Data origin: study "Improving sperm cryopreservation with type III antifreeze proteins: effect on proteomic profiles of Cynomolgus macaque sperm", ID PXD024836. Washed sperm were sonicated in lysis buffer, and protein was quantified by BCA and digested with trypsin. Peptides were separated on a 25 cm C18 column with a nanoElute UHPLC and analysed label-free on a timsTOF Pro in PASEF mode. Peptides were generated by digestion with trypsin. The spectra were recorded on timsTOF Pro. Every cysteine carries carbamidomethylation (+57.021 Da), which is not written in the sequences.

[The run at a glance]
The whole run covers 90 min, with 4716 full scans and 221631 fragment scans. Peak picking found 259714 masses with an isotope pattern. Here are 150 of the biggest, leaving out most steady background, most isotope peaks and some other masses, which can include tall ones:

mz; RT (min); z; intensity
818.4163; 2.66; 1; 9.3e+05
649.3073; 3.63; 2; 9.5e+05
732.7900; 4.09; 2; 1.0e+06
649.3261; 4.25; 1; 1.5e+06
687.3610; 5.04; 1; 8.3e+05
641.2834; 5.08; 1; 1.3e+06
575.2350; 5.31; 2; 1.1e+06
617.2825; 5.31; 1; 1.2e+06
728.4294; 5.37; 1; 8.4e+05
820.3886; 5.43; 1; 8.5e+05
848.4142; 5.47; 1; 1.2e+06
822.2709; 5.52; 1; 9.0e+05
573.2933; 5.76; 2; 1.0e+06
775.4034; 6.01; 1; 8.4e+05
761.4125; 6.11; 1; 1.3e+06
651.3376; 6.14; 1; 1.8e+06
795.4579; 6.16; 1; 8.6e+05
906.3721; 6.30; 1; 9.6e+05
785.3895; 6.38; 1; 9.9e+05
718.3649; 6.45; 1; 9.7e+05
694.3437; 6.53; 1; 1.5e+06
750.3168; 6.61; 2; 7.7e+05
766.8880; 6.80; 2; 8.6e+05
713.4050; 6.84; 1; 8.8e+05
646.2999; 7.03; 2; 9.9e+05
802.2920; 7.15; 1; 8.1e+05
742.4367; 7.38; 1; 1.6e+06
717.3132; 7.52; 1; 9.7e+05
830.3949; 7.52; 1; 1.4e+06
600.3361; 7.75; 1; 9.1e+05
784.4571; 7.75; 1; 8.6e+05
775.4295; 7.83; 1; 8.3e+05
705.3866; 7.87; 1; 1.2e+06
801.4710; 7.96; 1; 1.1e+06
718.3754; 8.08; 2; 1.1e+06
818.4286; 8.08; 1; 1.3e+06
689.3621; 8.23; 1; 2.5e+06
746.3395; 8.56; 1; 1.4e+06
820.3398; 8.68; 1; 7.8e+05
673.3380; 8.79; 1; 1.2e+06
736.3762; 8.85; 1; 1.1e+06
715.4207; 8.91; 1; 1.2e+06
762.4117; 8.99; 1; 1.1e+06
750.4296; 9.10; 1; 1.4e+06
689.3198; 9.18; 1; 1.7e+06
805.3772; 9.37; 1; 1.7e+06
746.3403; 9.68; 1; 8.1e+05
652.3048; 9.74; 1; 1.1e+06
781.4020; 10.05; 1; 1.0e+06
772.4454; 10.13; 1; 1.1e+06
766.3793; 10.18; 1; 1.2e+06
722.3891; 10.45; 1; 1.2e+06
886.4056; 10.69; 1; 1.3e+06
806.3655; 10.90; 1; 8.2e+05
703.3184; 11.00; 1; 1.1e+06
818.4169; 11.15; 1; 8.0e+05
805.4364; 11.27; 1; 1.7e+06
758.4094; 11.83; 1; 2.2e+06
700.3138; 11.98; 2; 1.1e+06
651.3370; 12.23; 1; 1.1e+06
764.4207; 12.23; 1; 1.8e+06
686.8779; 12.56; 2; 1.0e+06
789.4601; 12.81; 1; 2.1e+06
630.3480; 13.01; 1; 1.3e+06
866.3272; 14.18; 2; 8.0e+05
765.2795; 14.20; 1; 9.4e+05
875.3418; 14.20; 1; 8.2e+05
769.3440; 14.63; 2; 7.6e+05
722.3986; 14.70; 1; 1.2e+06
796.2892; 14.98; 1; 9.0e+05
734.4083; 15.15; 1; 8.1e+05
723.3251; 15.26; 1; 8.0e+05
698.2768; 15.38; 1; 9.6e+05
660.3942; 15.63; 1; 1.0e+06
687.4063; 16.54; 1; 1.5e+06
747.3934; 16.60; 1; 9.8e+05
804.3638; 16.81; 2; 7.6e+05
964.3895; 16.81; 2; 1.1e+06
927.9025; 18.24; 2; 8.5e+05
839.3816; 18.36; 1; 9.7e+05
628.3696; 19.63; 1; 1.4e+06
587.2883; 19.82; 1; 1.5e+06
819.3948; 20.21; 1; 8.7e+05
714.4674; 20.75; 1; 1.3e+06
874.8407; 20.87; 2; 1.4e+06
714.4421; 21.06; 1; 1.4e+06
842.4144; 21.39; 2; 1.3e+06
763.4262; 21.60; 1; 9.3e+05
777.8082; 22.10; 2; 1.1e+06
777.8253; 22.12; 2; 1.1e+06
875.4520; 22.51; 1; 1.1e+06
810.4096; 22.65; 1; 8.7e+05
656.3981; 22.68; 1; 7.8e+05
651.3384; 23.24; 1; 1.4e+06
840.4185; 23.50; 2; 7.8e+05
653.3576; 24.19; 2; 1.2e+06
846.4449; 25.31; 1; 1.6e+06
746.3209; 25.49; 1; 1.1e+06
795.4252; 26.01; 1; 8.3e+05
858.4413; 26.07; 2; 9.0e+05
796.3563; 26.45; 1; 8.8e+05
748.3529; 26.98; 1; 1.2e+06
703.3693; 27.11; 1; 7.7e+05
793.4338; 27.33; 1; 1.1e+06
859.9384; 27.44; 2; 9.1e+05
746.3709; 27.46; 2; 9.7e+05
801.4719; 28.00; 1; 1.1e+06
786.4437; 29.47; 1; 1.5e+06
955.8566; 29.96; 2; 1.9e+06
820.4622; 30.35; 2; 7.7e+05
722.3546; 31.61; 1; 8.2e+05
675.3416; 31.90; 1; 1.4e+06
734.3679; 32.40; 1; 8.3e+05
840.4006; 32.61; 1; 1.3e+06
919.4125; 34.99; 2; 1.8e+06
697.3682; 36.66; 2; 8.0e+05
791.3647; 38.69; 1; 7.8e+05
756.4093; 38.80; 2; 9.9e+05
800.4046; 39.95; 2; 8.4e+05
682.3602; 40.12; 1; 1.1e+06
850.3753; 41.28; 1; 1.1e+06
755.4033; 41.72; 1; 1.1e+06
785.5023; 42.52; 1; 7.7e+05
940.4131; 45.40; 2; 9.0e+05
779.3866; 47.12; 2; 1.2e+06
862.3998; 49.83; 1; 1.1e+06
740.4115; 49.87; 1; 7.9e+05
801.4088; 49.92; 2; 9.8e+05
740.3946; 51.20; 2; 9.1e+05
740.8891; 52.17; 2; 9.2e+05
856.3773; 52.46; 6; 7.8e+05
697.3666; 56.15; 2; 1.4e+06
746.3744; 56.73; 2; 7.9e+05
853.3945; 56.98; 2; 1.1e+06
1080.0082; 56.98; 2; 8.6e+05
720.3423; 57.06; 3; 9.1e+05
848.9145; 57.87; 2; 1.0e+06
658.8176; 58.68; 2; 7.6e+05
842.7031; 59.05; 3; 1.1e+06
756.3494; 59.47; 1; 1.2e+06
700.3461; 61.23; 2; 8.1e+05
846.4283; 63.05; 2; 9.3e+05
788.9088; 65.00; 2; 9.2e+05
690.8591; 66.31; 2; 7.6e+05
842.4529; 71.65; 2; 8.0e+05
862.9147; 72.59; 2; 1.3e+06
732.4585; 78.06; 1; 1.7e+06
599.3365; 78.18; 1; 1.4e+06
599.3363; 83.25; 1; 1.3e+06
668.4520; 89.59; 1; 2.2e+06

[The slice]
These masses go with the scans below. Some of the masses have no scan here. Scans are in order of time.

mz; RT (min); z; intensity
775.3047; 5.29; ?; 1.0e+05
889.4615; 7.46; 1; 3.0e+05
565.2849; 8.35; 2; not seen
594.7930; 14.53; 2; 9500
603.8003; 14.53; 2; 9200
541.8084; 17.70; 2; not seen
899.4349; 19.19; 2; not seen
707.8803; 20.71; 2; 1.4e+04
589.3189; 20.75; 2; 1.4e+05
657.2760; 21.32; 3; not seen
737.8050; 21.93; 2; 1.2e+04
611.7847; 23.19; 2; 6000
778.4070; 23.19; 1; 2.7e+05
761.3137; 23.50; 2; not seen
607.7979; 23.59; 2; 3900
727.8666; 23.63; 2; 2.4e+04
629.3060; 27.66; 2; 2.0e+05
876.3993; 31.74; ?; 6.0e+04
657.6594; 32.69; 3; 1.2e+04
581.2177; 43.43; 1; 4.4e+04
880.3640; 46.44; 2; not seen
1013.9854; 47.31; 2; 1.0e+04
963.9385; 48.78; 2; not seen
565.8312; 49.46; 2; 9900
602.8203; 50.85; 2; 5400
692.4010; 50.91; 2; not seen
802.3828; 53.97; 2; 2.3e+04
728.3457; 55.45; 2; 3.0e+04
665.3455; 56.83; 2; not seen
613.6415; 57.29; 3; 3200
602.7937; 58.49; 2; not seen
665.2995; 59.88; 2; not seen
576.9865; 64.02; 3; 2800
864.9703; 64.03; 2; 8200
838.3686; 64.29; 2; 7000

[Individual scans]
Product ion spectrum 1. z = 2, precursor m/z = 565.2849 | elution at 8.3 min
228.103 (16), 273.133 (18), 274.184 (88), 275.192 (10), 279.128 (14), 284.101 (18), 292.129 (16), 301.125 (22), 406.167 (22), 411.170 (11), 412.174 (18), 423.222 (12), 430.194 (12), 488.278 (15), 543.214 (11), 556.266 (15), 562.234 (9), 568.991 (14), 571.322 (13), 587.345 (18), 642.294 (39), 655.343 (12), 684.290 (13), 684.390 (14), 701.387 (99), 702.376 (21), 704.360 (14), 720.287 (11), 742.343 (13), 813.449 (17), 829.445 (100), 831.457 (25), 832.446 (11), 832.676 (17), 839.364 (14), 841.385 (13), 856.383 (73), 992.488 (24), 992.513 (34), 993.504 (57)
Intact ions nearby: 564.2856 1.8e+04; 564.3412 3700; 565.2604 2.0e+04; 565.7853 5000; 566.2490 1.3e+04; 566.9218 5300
Best match: HYQNVVDVR
Confidence in the match: secure
Ion assignments: 829.445 y7, 701.387 y6, 274.184 y2, 856.383 b7, 642.294 b5, 992.513 y8, 406.167 int(YQN), 301.125 b2, 273.133 a2, 587.345 y5, 488.278 y4, 839.364 b7-NH3, 411.170 b3-H2O

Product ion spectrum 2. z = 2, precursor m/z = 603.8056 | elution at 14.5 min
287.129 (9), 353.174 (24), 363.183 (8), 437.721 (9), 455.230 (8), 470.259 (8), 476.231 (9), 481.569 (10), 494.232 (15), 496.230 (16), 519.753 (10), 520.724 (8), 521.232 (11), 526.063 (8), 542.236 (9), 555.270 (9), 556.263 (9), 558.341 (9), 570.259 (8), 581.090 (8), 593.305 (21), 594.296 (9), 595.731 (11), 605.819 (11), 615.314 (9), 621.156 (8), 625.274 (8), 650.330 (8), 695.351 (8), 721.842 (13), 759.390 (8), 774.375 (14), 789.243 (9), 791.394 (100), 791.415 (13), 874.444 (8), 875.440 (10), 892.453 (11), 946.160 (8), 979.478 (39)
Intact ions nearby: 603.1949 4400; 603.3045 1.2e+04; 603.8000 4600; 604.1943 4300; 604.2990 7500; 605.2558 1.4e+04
Best match: LNSTPTVTSMR
Confidence in the match: secure
Ion assignments: 979.478 y9, 593.305 y5, 494.232 y4, 774.375 y7-NH3, 791.415 y7, 892.453 y8, 875.440 y8-NH3, 437.721 y8-H2O++, 476.231 y4-H2O, 874.444 y8-H2O

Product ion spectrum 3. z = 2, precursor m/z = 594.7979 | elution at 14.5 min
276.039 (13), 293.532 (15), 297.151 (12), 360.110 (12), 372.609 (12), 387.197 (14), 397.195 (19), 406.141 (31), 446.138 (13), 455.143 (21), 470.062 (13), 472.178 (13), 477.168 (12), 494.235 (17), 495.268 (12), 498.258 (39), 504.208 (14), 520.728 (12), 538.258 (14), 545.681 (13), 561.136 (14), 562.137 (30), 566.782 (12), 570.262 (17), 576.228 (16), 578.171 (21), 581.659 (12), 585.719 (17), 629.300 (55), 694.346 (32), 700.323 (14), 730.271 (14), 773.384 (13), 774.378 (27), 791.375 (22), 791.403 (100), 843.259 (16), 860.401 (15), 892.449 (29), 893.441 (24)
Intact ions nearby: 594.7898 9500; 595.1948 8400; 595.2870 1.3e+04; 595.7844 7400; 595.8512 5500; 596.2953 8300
Relative to scan 2, the neutral mass is about 18.02 Da lighter. The peaks in common include scan 2's y4, y7 and y8.
Best match: LNS[Dehydrated]TPTVTSMR
Confidence in the match: probable
Ion assignments: 791.403 y7, 694.346 y6, 892.449 y8, 774.378 y7-NH3, 494.235 y4, 387.197 y7-H2O++, 538.258 y10++, 773.384 y7-H2O, 297.151 b3

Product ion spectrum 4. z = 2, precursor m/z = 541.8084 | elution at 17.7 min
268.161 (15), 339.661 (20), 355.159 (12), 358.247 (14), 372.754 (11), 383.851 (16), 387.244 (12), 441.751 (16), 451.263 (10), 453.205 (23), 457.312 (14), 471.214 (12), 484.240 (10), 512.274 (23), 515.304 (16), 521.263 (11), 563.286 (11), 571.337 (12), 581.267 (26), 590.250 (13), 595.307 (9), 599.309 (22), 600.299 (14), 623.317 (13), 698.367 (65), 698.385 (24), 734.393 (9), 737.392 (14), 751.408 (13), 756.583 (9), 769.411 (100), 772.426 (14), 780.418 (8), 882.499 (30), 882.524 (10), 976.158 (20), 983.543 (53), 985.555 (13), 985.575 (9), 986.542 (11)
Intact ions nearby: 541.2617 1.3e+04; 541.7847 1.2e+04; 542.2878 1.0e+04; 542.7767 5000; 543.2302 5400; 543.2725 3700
Best match: VTLAVSDLHK
Confidence in the match: secure
Ion assignments: 769.411 y7, 983.543 y9, 882.499 y8, 698.385 y6, 512.274 y4, 453.205 int(SDLH), 599.309 y5, 441.751 y8++, 751.408 y7-H2O, 571.337 b6

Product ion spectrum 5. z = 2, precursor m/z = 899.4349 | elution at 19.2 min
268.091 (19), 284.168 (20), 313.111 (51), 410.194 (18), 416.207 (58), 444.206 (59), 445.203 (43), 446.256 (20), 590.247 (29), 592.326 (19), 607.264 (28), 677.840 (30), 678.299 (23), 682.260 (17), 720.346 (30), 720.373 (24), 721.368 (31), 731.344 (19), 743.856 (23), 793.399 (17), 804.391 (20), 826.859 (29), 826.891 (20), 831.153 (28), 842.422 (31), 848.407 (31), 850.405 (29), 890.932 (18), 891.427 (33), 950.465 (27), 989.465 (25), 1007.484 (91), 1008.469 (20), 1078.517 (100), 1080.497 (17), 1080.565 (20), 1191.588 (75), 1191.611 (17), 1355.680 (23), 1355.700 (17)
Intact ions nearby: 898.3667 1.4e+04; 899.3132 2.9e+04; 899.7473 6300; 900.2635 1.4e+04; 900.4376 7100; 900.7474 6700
Best match: DTNIYLAGTEEGHIHK
Confidence in the match: probable
Ion assignments: 1078.517 b10, 1007.484 y9, 444.206 b4, 416.207 a4, 313.111 b3-H2O, 891.427 prec-NH3++ isotope, 848.407 b8, 720.346 b6, 677.840 y12++, 590.247 b5-NH3, 607.264 b5, 950.465 y8, 989.465 y9-H2O, 720.373 y6, 284.168 y2, 890.932 prec-NH3++, 1191.611 y11

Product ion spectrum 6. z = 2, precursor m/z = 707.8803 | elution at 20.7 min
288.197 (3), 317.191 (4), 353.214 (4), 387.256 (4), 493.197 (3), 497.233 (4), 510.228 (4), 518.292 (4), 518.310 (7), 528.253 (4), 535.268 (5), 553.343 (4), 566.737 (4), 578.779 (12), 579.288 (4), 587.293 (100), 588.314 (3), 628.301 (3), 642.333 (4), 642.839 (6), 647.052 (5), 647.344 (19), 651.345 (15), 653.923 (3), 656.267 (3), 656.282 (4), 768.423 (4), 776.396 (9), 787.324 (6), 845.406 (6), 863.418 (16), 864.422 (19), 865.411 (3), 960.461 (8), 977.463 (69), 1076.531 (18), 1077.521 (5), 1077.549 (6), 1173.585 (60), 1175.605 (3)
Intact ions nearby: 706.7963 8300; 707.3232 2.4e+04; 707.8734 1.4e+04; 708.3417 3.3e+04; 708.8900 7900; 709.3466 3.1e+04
Best match: LKPVNSEEMVLR
Confidence in the match: secure
Ion assignments: 587.293 y10++, 977.463 y8, 1173.585 y10, 647.344 y5, 1076.531 y9, 863.418 y7, 651.345 y11++, 578.779 y10-NH3++, 776.396 y6, 960.461 y8-NH3, 518.310 y4, 642.839 y11-NH3++, 845.406 y7-H2O, 768.423 b7, 656.282 int(PVNSEE), 642.333 y11-H2O++, 288.197 y2

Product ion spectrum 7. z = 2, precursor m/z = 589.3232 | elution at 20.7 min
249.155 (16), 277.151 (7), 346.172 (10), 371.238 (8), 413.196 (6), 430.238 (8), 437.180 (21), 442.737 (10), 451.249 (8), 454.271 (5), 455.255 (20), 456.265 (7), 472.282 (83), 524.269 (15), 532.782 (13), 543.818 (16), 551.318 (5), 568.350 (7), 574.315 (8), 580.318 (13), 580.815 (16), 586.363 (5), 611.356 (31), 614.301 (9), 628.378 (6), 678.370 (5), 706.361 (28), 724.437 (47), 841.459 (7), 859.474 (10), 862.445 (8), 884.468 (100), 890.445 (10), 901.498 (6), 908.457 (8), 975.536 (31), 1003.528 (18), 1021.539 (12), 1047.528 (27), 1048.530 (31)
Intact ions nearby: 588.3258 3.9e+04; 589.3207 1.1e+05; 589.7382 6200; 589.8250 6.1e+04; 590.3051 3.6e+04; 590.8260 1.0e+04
Best match: LYCLRPSLR
Confidence in the match: secure
Ion assignments: 884.468 y7-NH3, 472.282 y4, 724.437 y6-NH3, 975.536 a8, 1048.530 y8-NH3 isotope, 611.356 y5-NH3, 706.361 b5, 1047.528 y8-NH3, 437.180 b3, 455.255 y4-NH3, 1003.528 b8, 249.155 a2, 580.815 prec-NH3++, 524.269 y8-NH3++, 532.782 y8++, 580.318 prec-H2O++, 442.737 y7-NH3++, 890.445 b7, 371.238 y6++, 451.249 y7++, 862.445 a7, 277.151 b2, 901.498 y7, 628.378 y5, 454.271 y4-H2O, 678.370 a5

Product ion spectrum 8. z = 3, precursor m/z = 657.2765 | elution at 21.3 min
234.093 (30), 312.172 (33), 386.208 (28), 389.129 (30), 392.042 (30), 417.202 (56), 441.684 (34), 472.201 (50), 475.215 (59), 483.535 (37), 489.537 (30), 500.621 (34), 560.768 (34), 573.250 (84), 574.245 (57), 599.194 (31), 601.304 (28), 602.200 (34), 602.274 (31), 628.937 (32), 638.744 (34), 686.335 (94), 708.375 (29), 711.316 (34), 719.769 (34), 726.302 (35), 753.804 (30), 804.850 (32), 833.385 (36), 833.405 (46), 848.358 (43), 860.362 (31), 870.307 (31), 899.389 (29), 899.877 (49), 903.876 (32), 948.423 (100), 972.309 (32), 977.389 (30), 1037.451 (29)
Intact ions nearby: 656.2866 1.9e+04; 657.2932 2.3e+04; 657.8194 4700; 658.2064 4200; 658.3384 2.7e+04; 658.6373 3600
Best match: MTENCNTK[Carbamyl]DFLTCHR
Confidence in the match: favoured
Ion assignments: 948.423 y7, 686.335 y5, 573.250 y4, 417.202 y6++, 472.201 y3, 833.405 y6, 312.172 y2, 804.850 y12++, 860.362 y13-H2O++, 602.274 y9-NH3++

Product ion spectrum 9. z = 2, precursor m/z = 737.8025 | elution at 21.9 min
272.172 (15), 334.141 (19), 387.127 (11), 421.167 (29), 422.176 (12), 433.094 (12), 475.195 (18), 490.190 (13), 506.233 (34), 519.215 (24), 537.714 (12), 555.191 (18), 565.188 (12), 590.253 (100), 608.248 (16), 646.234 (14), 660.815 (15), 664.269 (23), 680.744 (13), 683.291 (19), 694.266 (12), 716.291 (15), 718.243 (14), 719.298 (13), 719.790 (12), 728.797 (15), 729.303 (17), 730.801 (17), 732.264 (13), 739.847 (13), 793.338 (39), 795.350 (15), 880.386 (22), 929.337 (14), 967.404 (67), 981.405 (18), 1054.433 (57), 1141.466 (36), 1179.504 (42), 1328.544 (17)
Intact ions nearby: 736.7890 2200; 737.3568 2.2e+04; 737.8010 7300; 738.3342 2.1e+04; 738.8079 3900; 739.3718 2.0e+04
Best match: FGESSSSGTEMNNK
Confidence in the match: secure
Ion assignments: 967.404 y9, 1054.433 y10, 793.338 y7, 1141.466 y11, 506.233 y4, 421.167 b4, 664.269 y13++, 334.141 b3, 475.195 y9-H2O++, 729.303 prec-H2O++ isotope, 728.797 prec-H2O++, 719.298 y6-NH3, 490.190 b5-H2O

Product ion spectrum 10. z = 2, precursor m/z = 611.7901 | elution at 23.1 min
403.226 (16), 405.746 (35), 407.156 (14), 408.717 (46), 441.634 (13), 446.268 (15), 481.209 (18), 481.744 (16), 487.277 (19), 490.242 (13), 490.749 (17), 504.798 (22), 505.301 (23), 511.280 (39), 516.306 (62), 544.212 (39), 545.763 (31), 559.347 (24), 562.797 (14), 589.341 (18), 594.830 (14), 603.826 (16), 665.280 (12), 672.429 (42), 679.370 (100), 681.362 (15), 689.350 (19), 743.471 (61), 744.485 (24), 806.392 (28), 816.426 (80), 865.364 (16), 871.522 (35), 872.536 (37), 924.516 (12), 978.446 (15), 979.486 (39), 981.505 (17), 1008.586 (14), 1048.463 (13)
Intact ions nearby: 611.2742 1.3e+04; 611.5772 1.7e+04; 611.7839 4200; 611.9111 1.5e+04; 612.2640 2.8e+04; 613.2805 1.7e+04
Best match: DQYHYLLDR
Confidence in the match: secure
Ion assignments: 679.370 y5, 816.426 y6, 516.306 y4, 408.717 y6++, 979.486 y7, 544.212 b4, 545.763 y8-NH3++, 403.226 y3, 407.156 b3, 1048.463 b8

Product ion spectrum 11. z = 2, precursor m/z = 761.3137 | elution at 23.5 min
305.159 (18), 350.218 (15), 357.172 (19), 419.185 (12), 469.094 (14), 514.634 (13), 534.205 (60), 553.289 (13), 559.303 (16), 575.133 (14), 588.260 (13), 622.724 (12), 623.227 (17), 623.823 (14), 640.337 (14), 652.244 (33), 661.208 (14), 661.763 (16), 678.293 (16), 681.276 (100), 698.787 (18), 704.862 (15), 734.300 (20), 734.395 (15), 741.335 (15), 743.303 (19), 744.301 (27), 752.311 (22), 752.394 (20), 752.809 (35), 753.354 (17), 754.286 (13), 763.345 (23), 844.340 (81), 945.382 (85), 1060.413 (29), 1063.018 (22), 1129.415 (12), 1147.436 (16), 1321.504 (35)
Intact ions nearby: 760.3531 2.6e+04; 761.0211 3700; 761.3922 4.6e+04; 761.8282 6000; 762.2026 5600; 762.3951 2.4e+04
Best match: SLSSSDTYFDDER
Confidence in the match: secure
Ion assignments: 681.276 y5, 945.382 y7, 844.340 y6, 534.205 y4, 752.809 prec-NH3++, 1321.504 y11, 652.244 y11-H2O++, 1060.413 y8, 752.311 prec-H2O++, 357.172 b4-H2O, 678.293 b7, 1147.436 y9, 419.185 y3, 1129.415 y9-H2O

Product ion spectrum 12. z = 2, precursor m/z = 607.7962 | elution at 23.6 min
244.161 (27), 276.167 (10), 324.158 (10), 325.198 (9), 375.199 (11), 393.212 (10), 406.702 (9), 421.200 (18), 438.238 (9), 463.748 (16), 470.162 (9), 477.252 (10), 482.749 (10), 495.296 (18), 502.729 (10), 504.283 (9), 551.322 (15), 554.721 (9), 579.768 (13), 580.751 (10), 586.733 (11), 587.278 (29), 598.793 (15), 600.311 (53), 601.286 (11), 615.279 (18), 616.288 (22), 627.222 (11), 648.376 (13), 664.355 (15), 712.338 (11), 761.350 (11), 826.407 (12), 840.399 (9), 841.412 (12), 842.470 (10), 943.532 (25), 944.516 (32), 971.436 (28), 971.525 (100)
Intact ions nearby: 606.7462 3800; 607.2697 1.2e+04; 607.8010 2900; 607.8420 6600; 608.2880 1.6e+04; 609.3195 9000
Best match: KDFSHPQMPK
Confidence in the match: uncertain
Ion assignments: 600.311 y5, 971.436 b8, 244.161 y2, 615.279 b5, 598.793 prec-H2O++, 375.199 y3, 712.338 b6, 840.399 b7

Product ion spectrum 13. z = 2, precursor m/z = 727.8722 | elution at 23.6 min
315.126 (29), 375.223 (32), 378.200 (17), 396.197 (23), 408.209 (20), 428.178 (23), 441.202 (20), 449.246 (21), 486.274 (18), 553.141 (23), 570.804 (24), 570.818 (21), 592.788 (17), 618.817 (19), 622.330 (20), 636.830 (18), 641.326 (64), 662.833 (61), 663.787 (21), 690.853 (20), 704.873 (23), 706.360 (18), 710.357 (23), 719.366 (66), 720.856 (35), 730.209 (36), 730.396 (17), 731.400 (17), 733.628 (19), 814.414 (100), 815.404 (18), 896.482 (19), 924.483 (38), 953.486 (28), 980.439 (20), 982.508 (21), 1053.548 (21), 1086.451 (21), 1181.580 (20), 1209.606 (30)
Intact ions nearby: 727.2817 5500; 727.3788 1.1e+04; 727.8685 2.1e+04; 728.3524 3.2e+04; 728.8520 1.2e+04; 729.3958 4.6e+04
Best match: GQEAVRPSVGPMAR
Confidence in the match: favoured
Ion assignments: 814.414 y8, 719.366 prec-NH3++, 641.326 b6, 924.483 b9, 1209.606 b12, 315.126 b3, 953.486 y9-NH3, 570.818 y11++, 690.853 y13-NH3++, 896.482 a9

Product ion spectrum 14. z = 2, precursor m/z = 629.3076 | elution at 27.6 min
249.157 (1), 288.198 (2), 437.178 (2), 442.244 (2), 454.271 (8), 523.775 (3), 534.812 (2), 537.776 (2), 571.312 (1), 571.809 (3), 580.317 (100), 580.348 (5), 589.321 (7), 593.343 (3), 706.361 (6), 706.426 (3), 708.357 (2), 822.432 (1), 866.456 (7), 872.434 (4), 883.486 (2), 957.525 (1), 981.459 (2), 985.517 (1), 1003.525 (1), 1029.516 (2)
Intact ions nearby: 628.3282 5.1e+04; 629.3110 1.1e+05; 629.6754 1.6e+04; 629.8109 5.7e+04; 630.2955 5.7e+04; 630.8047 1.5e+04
Against scan 7, the neutral mass is about 79.97 Da heavier. Recurring here: scan 7's b3 and b5. Moved by the same mass: scan 7's y5 to 708.357, y7 to 981.459.
Best match: LYCLRPS[Phospho]LR
Confidence in the match: secure
Ion assignments: 580.317 prec-H3PO4++, 454.271 y4-H3PO4, 706.361 b5, 872.434 b7-H3PO4, 523.775 y8-H3PO4++, 883.486 y7-H3PO4, 981.459 y7, 437.178 b3, 288.198 y2, 708.357 y5, 442.244 y7-H3PO4++, 249.157 a2, 985.517 b8-H3PO4

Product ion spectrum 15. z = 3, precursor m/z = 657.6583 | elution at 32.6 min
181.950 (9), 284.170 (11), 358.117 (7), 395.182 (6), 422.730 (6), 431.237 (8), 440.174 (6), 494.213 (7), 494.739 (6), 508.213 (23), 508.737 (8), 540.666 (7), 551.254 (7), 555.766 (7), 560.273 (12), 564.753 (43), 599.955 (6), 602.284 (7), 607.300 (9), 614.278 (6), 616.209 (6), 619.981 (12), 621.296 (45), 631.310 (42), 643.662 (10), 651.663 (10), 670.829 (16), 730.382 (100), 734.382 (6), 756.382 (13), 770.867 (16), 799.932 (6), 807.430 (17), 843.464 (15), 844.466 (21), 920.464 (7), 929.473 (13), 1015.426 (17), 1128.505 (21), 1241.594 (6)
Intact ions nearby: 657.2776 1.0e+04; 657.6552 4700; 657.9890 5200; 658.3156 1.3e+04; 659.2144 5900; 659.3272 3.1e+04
Best match: [Acetyl]-ADEKDREEIIVAEFHK
Confidence in the match: secure
Ion assignments: 730.382 y6, 621.296 b10++, 564.753 b9++, 631.310 y5, 508.213 b8++, 1128.505 b9, 1015.426 b8, 807.430 y13++, 770.867 b13++, 670.829 b11++, 843.464 y7, 929.473 y15++, 560.273 y4, 619.981 y15+++, 284.170 y2, 651.663 prec-H2O+++, 431.237 y3, 358.117 b3, 920.464 y15-H2O++, 614.278 y5-NH3, 734.382 y12-H2O++, 1241.594 b10

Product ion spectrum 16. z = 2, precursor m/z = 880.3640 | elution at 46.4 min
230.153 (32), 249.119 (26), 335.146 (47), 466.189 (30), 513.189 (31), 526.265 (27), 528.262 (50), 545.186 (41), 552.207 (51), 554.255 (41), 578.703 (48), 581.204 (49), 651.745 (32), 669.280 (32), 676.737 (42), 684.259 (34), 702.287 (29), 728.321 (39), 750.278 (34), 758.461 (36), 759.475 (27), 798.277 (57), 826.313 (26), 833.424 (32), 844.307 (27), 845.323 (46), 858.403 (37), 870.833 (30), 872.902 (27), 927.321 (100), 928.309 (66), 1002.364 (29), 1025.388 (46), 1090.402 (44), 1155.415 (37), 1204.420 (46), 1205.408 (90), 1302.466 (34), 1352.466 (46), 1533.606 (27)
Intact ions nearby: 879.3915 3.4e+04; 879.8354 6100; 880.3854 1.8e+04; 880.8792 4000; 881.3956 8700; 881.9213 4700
Best match: NGHNEMDEPMFTQPL
Confidence in the match: favoured
Ion assignments: 927.321 b8, 798.277 b7, 552.207 b5, 1155.415 b10, 1302.466 b11, 651.745 b11++, 833.424 y7

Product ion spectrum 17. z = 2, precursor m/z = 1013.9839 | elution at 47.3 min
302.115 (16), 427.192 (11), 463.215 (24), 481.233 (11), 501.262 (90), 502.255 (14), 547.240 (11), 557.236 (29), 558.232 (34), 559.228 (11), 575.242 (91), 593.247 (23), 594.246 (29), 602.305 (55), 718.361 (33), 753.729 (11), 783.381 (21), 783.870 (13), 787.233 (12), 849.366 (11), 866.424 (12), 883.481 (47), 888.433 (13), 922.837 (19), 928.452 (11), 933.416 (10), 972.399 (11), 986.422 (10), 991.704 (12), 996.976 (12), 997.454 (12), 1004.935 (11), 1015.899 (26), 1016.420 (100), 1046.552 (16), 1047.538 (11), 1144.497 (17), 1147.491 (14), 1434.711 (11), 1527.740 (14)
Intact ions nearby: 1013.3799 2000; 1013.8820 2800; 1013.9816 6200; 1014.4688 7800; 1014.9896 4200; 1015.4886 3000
Best match: ATTSTMPYQYPALTPEQK
Confidence in the match: probable
Ion assignments: 575.242 b6-H2O, 501.262 y4, 602.305 y5, 883.481 y8, 593.247 b6, 783.381 y13++, 1144.497 b10, 1046.552 y9, 1434.711 y12

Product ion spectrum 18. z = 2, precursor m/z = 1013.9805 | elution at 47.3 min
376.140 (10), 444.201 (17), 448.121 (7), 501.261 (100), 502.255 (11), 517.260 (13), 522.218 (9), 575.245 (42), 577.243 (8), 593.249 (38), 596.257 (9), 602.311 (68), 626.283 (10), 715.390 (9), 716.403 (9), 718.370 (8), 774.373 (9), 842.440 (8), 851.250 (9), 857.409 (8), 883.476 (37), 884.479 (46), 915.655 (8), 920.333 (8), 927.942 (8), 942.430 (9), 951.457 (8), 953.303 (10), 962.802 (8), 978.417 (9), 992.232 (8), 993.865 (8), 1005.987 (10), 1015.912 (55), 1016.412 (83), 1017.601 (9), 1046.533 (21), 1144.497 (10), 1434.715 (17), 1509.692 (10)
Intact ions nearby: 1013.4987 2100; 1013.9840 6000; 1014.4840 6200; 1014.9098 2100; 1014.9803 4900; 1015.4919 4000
Same precursor as scan 17 and at about the same time. The peaks in common include that scan's b6, b10, y4, y5, y8, y9 and y12.
Best match: ATTSTMPYQYPALTPEQK
Confidence in the match: probable
Ion assignments: 501.261 y4, 602.311 y5, 575.245 b6-H2O, 593.249 b6, 883.476 y8, 1046.533 y9, 1434.715 y12, 444.201 b5-H2O, 1144.497 b10, 1509.692 b14-NH3, 774.373 y13-H2O++, 715.390 y6, 927.942 y16++

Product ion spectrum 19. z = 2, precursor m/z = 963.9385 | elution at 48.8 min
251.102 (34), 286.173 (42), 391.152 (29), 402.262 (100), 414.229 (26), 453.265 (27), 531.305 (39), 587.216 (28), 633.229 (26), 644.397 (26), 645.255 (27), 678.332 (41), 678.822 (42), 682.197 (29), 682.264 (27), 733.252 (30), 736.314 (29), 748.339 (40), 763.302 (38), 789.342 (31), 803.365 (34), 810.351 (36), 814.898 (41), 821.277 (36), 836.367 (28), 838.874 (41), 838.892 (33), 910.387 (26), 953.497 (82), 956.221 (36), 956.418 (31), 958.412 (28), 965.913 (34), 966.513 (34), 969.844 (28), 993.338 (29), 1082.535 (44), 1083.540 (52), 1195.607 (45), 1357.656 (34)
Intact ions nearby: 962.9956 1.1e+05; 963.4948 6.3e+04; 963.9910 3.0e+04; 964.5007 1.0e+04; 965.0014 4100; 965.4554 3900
Best match: SYASYCIEHGDLELAAK
Confidence in the match: probable
Ion assignments: 402.262 y4, 953.497 y9, 1083.540 y10 isotope, 1195.607 y11, 1082.535 y10, 678.332 y12++, 531.305 y5, 763.302 b13++, 803.365 y14++, 251.102 b2, 838.892 y15++, 391.152 b4-H2O, 644.397 y6

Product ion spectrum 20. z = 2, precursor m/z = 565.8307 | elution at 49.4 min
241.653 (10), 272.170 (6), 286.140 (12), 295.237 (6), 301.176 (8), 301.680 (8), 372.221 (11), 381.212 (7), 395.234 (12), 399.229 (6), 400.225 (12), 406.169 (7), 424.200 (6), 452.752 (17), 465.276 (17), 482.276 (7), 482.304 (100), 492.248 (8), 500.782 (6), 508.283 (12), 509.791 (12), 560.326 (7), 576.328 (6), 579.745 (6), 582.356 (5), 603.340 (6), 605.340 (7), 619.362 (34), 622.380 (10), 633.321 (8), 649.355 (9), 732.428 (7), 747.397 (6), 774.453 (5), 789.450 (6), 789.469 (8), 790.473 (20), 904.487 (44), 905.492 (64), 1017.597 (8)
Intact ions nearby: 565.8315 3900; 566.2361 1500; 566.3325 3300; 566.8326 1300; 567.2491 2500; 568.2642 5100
Best match: LLDGLHPLPR
Confidence in the match: secure
Ion assignments: 482.304 y4, 904.487 y8, 619.362 y5, 465.276 y4-NH3, 452.752 y8++, 395.234 y7++, 286.140 int(LDG), 649.355 b6, 1017.597 y9, 789.469 y7, 381.212 b4-H2O, 500.782 y9-NH3++, 272.170 y2, 399.229 b4

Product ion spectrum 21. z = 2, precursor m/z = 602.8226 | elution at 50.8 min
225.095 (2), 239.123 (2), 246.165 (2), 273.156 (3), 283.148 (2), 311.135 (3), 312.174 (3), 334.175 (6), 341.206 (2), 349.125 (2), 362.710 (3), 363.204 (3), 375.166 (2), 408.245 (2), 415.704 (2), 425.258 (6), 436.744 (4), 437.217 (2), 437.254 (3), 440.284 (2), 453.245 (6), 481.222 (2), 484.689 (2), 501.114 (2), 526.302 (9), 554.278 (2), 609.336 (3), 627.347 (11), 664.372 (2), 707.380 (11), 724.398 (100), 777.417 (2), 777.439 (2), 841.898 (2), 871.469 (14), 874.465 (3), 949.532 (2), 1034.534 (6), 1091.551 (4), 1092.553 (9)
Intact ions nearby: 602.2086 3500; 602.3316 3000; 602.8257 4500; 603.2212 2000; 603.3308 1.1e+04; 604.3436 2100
Best match: LGYFPTTIHR
Confidence in the match: secure
Ion assignments: 724.398 y6, 871.469 y7, 627.347 y5, 707.380 y6-NH3, 526.302 y4, 334.175 b3, 1034.534 y8, 425.258 y3, 1091.551 y9, 311.135 int(YF), 312.174 y2, 362.710 y6++, 609.336 y5-H2O

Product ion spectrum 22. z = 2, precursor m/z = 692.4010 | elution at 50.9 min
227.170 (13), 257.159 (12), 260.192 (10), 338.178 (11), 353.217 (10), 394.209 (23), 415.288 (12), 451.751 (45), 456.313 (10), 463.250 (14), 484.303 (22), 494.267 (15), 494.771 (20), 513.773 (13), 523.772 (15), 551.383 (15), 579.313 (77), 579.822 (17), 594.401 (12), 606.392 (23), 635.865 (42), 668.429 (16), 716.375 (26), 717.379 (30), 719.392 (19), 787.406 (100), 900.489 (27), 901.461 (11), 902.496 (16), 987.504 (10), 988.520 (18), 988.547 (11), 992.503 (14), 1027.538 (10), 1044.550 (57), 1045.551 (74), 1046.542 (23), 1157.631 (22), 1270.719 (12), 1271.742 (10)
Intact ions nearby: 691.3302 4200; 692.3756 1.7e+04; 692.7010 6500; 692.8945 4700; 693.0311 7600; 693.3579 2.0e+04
Best match: ILLGSLAHQIYR
Confidence in the match: secure
Ion assignments: 787.406 y6, 579.313 y4, 1045.551 y9 isotope, 1044.550 y9, 635.865 y11++, 900.489 y7, 716.375 y5, 394.209 y6++, 1157.631 y10, 484.303 b5, 668.429 b7, 494.267 y8++, 227.170 b2, 513.773 y9-H2O++, 1270.719 y11, 338.178 y2, 456.313 a5, 1027.538 y9-NH3

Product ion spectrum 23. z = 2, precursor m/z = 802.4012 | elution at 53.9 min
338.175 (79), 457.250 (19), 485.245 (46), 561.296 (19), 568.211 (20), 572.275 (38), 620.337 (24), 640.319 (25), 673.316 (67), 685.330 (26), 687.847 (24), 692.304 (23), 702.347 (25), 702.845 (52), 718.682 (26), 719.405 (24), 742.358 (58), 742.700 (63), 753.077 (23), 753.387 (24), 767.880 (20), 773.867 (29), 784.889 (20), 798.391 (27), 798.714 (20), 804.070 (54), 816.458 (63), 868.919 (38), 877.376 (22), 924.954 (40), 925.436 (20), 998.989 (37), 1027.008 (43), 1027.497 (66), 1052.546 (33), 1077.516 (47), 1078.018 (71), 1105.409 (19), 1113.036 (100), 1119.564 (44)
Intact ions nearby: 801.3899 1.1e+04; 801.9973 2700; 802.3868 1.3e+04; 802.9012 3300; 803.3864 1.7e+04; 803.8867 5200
Best match: LSHFSTDPVAASIMK
Confidence in the match: probable
Ion assignments: 338.175 b3, 673.316 b6, 816.458 y8, 485.245 b4, 1119.564 y11, 572.275 b5, 702.347 y13++, 620.337 y6, 719.405 y7, 457.250 a4

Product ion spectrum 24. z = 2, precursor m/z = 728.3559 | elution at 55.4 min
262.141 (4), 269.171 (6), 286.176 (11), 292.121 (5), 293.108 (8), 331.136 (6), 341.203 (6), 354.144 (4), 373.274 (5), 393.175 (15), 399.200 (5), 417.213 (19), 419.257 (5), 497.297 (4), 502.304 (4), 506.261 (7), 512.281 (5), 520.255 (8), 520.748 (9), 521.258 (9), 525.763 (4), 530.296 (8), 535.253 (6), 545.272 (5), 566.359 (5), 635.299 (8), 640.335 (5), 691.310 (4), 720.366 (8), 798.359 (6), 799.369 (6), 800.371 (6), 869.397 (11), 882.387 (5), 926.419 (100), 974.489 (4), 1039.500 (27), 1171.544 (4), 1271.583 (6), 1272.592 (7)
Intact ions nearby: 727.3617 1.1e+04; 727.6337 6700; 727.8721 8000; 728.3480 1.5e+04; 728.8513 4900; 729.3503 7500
Best match: ALTMIGAYEIMDK
Confidence in the match: secure
Ion assignments: 926.419 y8, 1039.500 y9, 417.213 b4, 393.175 y3, 286.176 b3, 869.397 y7, 293.108 int(YE), 530.296 b5, 520.255 y9++, 635.299 y5, 1272.592 y11 isotope, 506.261 y4, 1271.583 y11, 798.359 y6, 512.281 b5-H2O, 399.200 b4-H2O, 640.335 b7-H2O, 262.141 y2, 502.304 a5

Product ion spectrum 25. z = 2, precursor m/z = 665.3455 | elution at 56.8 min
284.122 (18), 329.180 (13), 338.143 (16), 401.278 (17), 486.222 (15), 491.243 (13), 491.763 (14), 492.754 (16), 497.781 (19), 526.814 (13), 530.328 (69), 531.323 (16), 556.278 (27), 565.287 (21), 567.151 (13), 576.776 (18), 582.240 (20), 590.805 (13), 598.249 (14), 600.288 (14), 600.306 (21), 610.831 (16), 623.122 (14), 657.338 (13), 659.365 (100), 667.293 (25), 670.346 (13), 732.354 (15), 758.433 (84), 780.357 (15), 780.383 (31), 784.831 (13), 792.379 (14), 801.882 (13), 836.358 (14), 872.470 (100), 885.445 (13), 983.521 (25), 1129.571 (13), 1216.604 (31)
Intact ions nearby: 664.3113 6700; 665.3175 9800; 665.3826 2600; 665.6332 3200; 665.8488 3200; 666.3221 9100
Best match: ISEQNVEELLR
Confidence in the match: secure
Ion assignments: 872.470 y7, 659.365 y5, 758.433 y6, 530.328 y4, 1216.604 y10, 556.278 y9-H2O++, 565.287 y9++, 401.278 y3, 491.763 y8-H2O++, 600.288 y10-NH3++, 1129.571 y9

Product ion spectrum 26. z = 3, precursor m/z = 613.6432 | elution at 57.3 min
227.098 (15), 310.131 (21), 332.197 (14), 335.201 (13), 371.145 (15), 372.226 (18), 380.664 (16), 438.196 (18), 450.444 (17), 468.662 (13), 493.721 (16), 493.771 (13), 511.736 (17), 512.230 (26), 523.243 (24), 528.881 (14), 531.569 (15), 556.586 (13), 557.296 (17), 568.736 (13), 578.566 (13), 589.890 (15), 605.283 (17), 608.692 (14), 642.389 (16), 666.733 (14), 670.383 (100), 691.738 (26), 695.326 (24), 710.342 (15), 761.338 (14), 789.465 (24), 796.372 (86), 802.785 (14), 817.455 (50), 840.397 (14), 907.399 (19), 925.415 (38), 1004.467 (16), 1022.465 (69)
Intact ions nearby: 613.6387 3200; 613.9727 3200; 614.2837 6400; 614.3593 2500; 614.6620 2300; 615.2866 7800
Best match: KLEWLFPETTANFDK
Confidence in the match: probable
Ion assignments: 670.383 b5, 796.372 y7, 1022.465 y9, 817.455 b6, 925.415 y8, 695.326 y6, 523.243 y4, 907.399 y8-H2O, 511.736 y9++, 557.296 b4, 642.389 a5, 227.098 int(PE)

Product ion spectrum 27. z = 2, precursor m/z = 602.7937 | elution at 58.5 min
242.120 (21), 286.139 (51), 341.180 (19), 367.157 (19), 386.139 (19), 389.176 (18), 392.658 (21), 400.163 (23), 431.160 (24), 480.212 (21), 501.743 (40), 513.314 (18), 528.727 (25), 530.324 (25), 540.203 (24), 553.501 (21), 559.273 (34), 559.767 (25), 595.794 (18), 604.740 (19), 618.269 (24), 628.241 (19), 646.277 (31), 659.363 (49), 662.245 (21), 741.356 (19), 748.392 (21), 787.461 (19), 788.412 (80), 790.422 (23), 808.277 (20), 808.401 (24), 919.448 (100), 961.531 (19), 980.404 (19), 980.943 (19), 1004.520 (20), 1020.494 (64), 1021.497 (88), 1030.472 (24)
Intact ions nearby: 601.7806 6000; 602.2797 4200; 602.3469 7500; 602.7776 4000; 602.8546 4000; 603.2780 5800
Best match: SPTMEEGNIVK
Confidence in the match: secure
Ion assignments: 919.448 y8, 788.412 y7, 1020.494 y9, 286.139 b3, 659.363 y6, 501.743 y9-H2O++, 559.273 y10++, 530.324 y5

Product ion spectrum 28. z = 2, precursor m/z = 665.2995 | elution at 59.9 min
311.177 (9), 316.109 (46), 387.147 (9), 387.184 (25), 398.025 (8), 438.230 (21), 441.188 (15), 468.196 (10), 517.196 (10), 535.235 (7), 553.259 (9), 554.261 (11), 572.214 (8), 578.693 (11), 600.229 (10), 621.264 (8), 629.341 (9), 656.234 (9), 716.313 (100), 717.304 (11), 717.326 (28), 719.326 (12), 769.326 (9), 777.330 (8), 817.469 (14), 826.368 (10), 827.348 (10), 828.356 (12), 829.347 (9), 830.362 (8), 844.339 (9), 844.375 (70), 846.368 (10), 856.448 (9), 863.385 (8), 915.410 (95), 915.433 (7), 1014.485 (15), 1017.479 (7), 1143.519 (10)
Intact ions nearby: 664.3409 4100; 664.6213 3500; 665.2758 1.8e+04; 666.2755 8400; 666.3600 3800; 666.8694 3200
Best match: GEEVAQYDGAYK
Confidence in the match: secure
Ion assignments: 716.313 y6, 915.410 y8, 844.375 y7, 316.109 b3, 438.230 y4, 1014.485 y9, 827.348 y7-NH3, 826.368 y7-H2O, 1143.519 y10, 468.196 b5-H2O, 553.259 y5, 777.330 b7, 535.235 y5-H2O

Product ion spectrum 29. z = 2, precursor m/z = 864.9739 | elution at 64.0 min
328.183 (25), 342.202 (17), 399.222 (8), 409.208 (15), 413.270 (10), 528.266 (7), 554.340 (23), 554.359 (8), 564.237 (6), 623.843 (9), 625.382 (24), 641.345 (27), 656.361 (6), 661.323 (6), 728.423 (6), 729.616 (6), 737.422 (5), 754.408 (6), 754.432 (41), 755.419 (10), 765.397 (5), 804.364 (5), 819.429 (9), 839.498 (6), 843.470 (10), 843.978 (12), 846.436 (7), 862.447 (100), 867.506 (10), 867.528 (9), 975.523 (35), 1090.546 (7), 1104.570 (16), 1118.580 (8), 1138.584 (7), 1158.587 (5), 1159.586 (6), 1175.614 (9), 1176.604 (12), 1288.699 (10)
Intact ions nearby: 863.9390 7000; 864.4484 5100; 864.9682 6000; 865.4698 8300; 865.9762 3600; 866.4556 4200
Best match: ILDVLAEIPK[Carbamyl]NAAYR
Confidence in the match: probable
Ion assignments: 862.447 y7, 754.432 b7, 975.523 y8, 328.183 int(LDV), 625.382 b6, 342.202 b3, 1104.570 y9, 1288.699 y11, 1175.614 y10, 867.528 b8, 554.359 b5, 399.222 int(DVLA), 1159.586 y10-NH3 isotope, 765.397 y6, 1158.587 y10-NH3

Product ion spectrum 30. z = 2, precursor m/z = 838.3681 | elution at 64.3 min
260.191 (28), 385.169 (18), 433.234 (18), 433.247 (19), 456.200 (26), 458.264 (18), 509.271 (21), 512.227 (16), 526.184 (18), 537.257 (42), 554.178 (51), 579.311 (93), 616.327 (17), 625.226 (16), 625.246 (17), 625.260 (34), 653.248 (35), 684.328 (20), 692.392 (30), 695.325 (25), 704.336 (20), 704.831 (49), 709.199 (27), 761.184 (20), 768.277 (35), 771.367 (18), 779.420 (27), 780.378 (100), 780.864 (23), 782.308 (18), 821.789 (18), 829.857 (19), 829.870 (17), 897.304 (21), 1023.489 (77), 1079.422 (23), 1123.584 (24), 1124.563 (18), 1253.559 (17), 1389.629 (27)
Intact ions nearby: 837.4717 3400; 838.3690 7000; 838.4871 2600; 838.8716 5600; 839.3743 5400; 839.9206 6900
Best match: AVSS[Phospho]EVDESLFGDIK
Confidence in the match: favoured
Competing matches: AVS[Phospho]SEVDESLFGDIK [outside chance]
The site of the modification is ambiguous.
Ion assignments (top candidate): 579.311 y5, 1023.489 y9, 554.178 b5, 768.277 b7, 653.248 b6, 692.392 y6, 260.191 y2, 779.420 y7, 456.200 b5-H3PO4, 1079.422 b10-H2O, 897.304 b8, 704.336 y13-H3PO4++, 829.857 prec-NH3++, 526.184 a5

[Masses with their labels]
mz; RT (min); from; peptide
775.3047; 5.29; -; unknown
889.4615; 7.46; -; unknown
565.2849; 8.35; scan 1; HYQNVVDVR
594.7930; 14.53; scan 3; LNS[Dehydrated]TPTVTSMR
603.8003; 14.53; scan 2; LNSTPTVTSMR
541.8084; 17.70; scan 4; VTLAVSDLHK
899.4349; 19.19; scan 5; DTNIYLAGTEEGHIHK
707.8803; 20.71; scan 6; LKPVNSEEMVLR
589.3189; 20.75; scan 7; LYCLRPSLR
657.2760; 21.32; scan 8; MTENCNTK[Carbamyl]DFLTCHR (uncertain)
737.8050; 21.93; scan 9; FGESSSSGTEMNNK
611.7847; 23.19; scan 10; DQYHYLLDR
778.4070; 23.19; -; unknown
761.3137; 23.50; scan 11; SLSSSDTYFDDER
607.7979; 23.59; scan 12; KDFSHPQMPK (only a guess)
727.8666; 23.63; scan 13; GQEAVRPSVGPMAR (uncertain)
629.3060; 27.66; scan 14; LYCLRPS[Phospho]LR
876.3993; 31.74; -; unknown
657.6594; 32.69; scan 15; [Acetyl]-ADEKDREEIIVAEFHK
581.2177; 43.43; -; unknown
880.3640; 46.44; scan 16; NGHNEMDEPMFTQPL (uncertain)
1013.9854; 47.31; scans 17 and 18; ATTSTMPYQYPALTPEQK
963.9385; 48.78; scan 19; SYASYCIEHGDLELAAK
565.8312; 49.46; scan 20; LLDGLHPLPR
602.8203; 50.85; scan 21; LGYFPTTIHR
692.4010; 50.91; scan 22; ILLGSLAHQIYR
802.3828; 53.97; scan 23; LSHFSTDPVAASIMK
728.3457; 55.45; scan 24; ALTMIGAYEIMDK
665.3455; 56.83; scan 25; ISEQNVEELLR
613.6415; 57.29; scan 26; KLEWLFPETTANFDK
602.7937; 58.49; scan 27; SPTMEEGNIVK
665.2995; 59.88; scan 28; GEEVAQYDGAYK
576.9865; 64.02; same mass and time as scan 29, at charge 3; ILDVLAEIPK[Carbamyl]NAAYR
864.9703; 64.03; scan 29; ILDVLAEIPK[Carbamyl]NAAYR
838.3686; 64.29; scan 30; AVSS[Phospho]EVDESLFGDIK (site uncertain)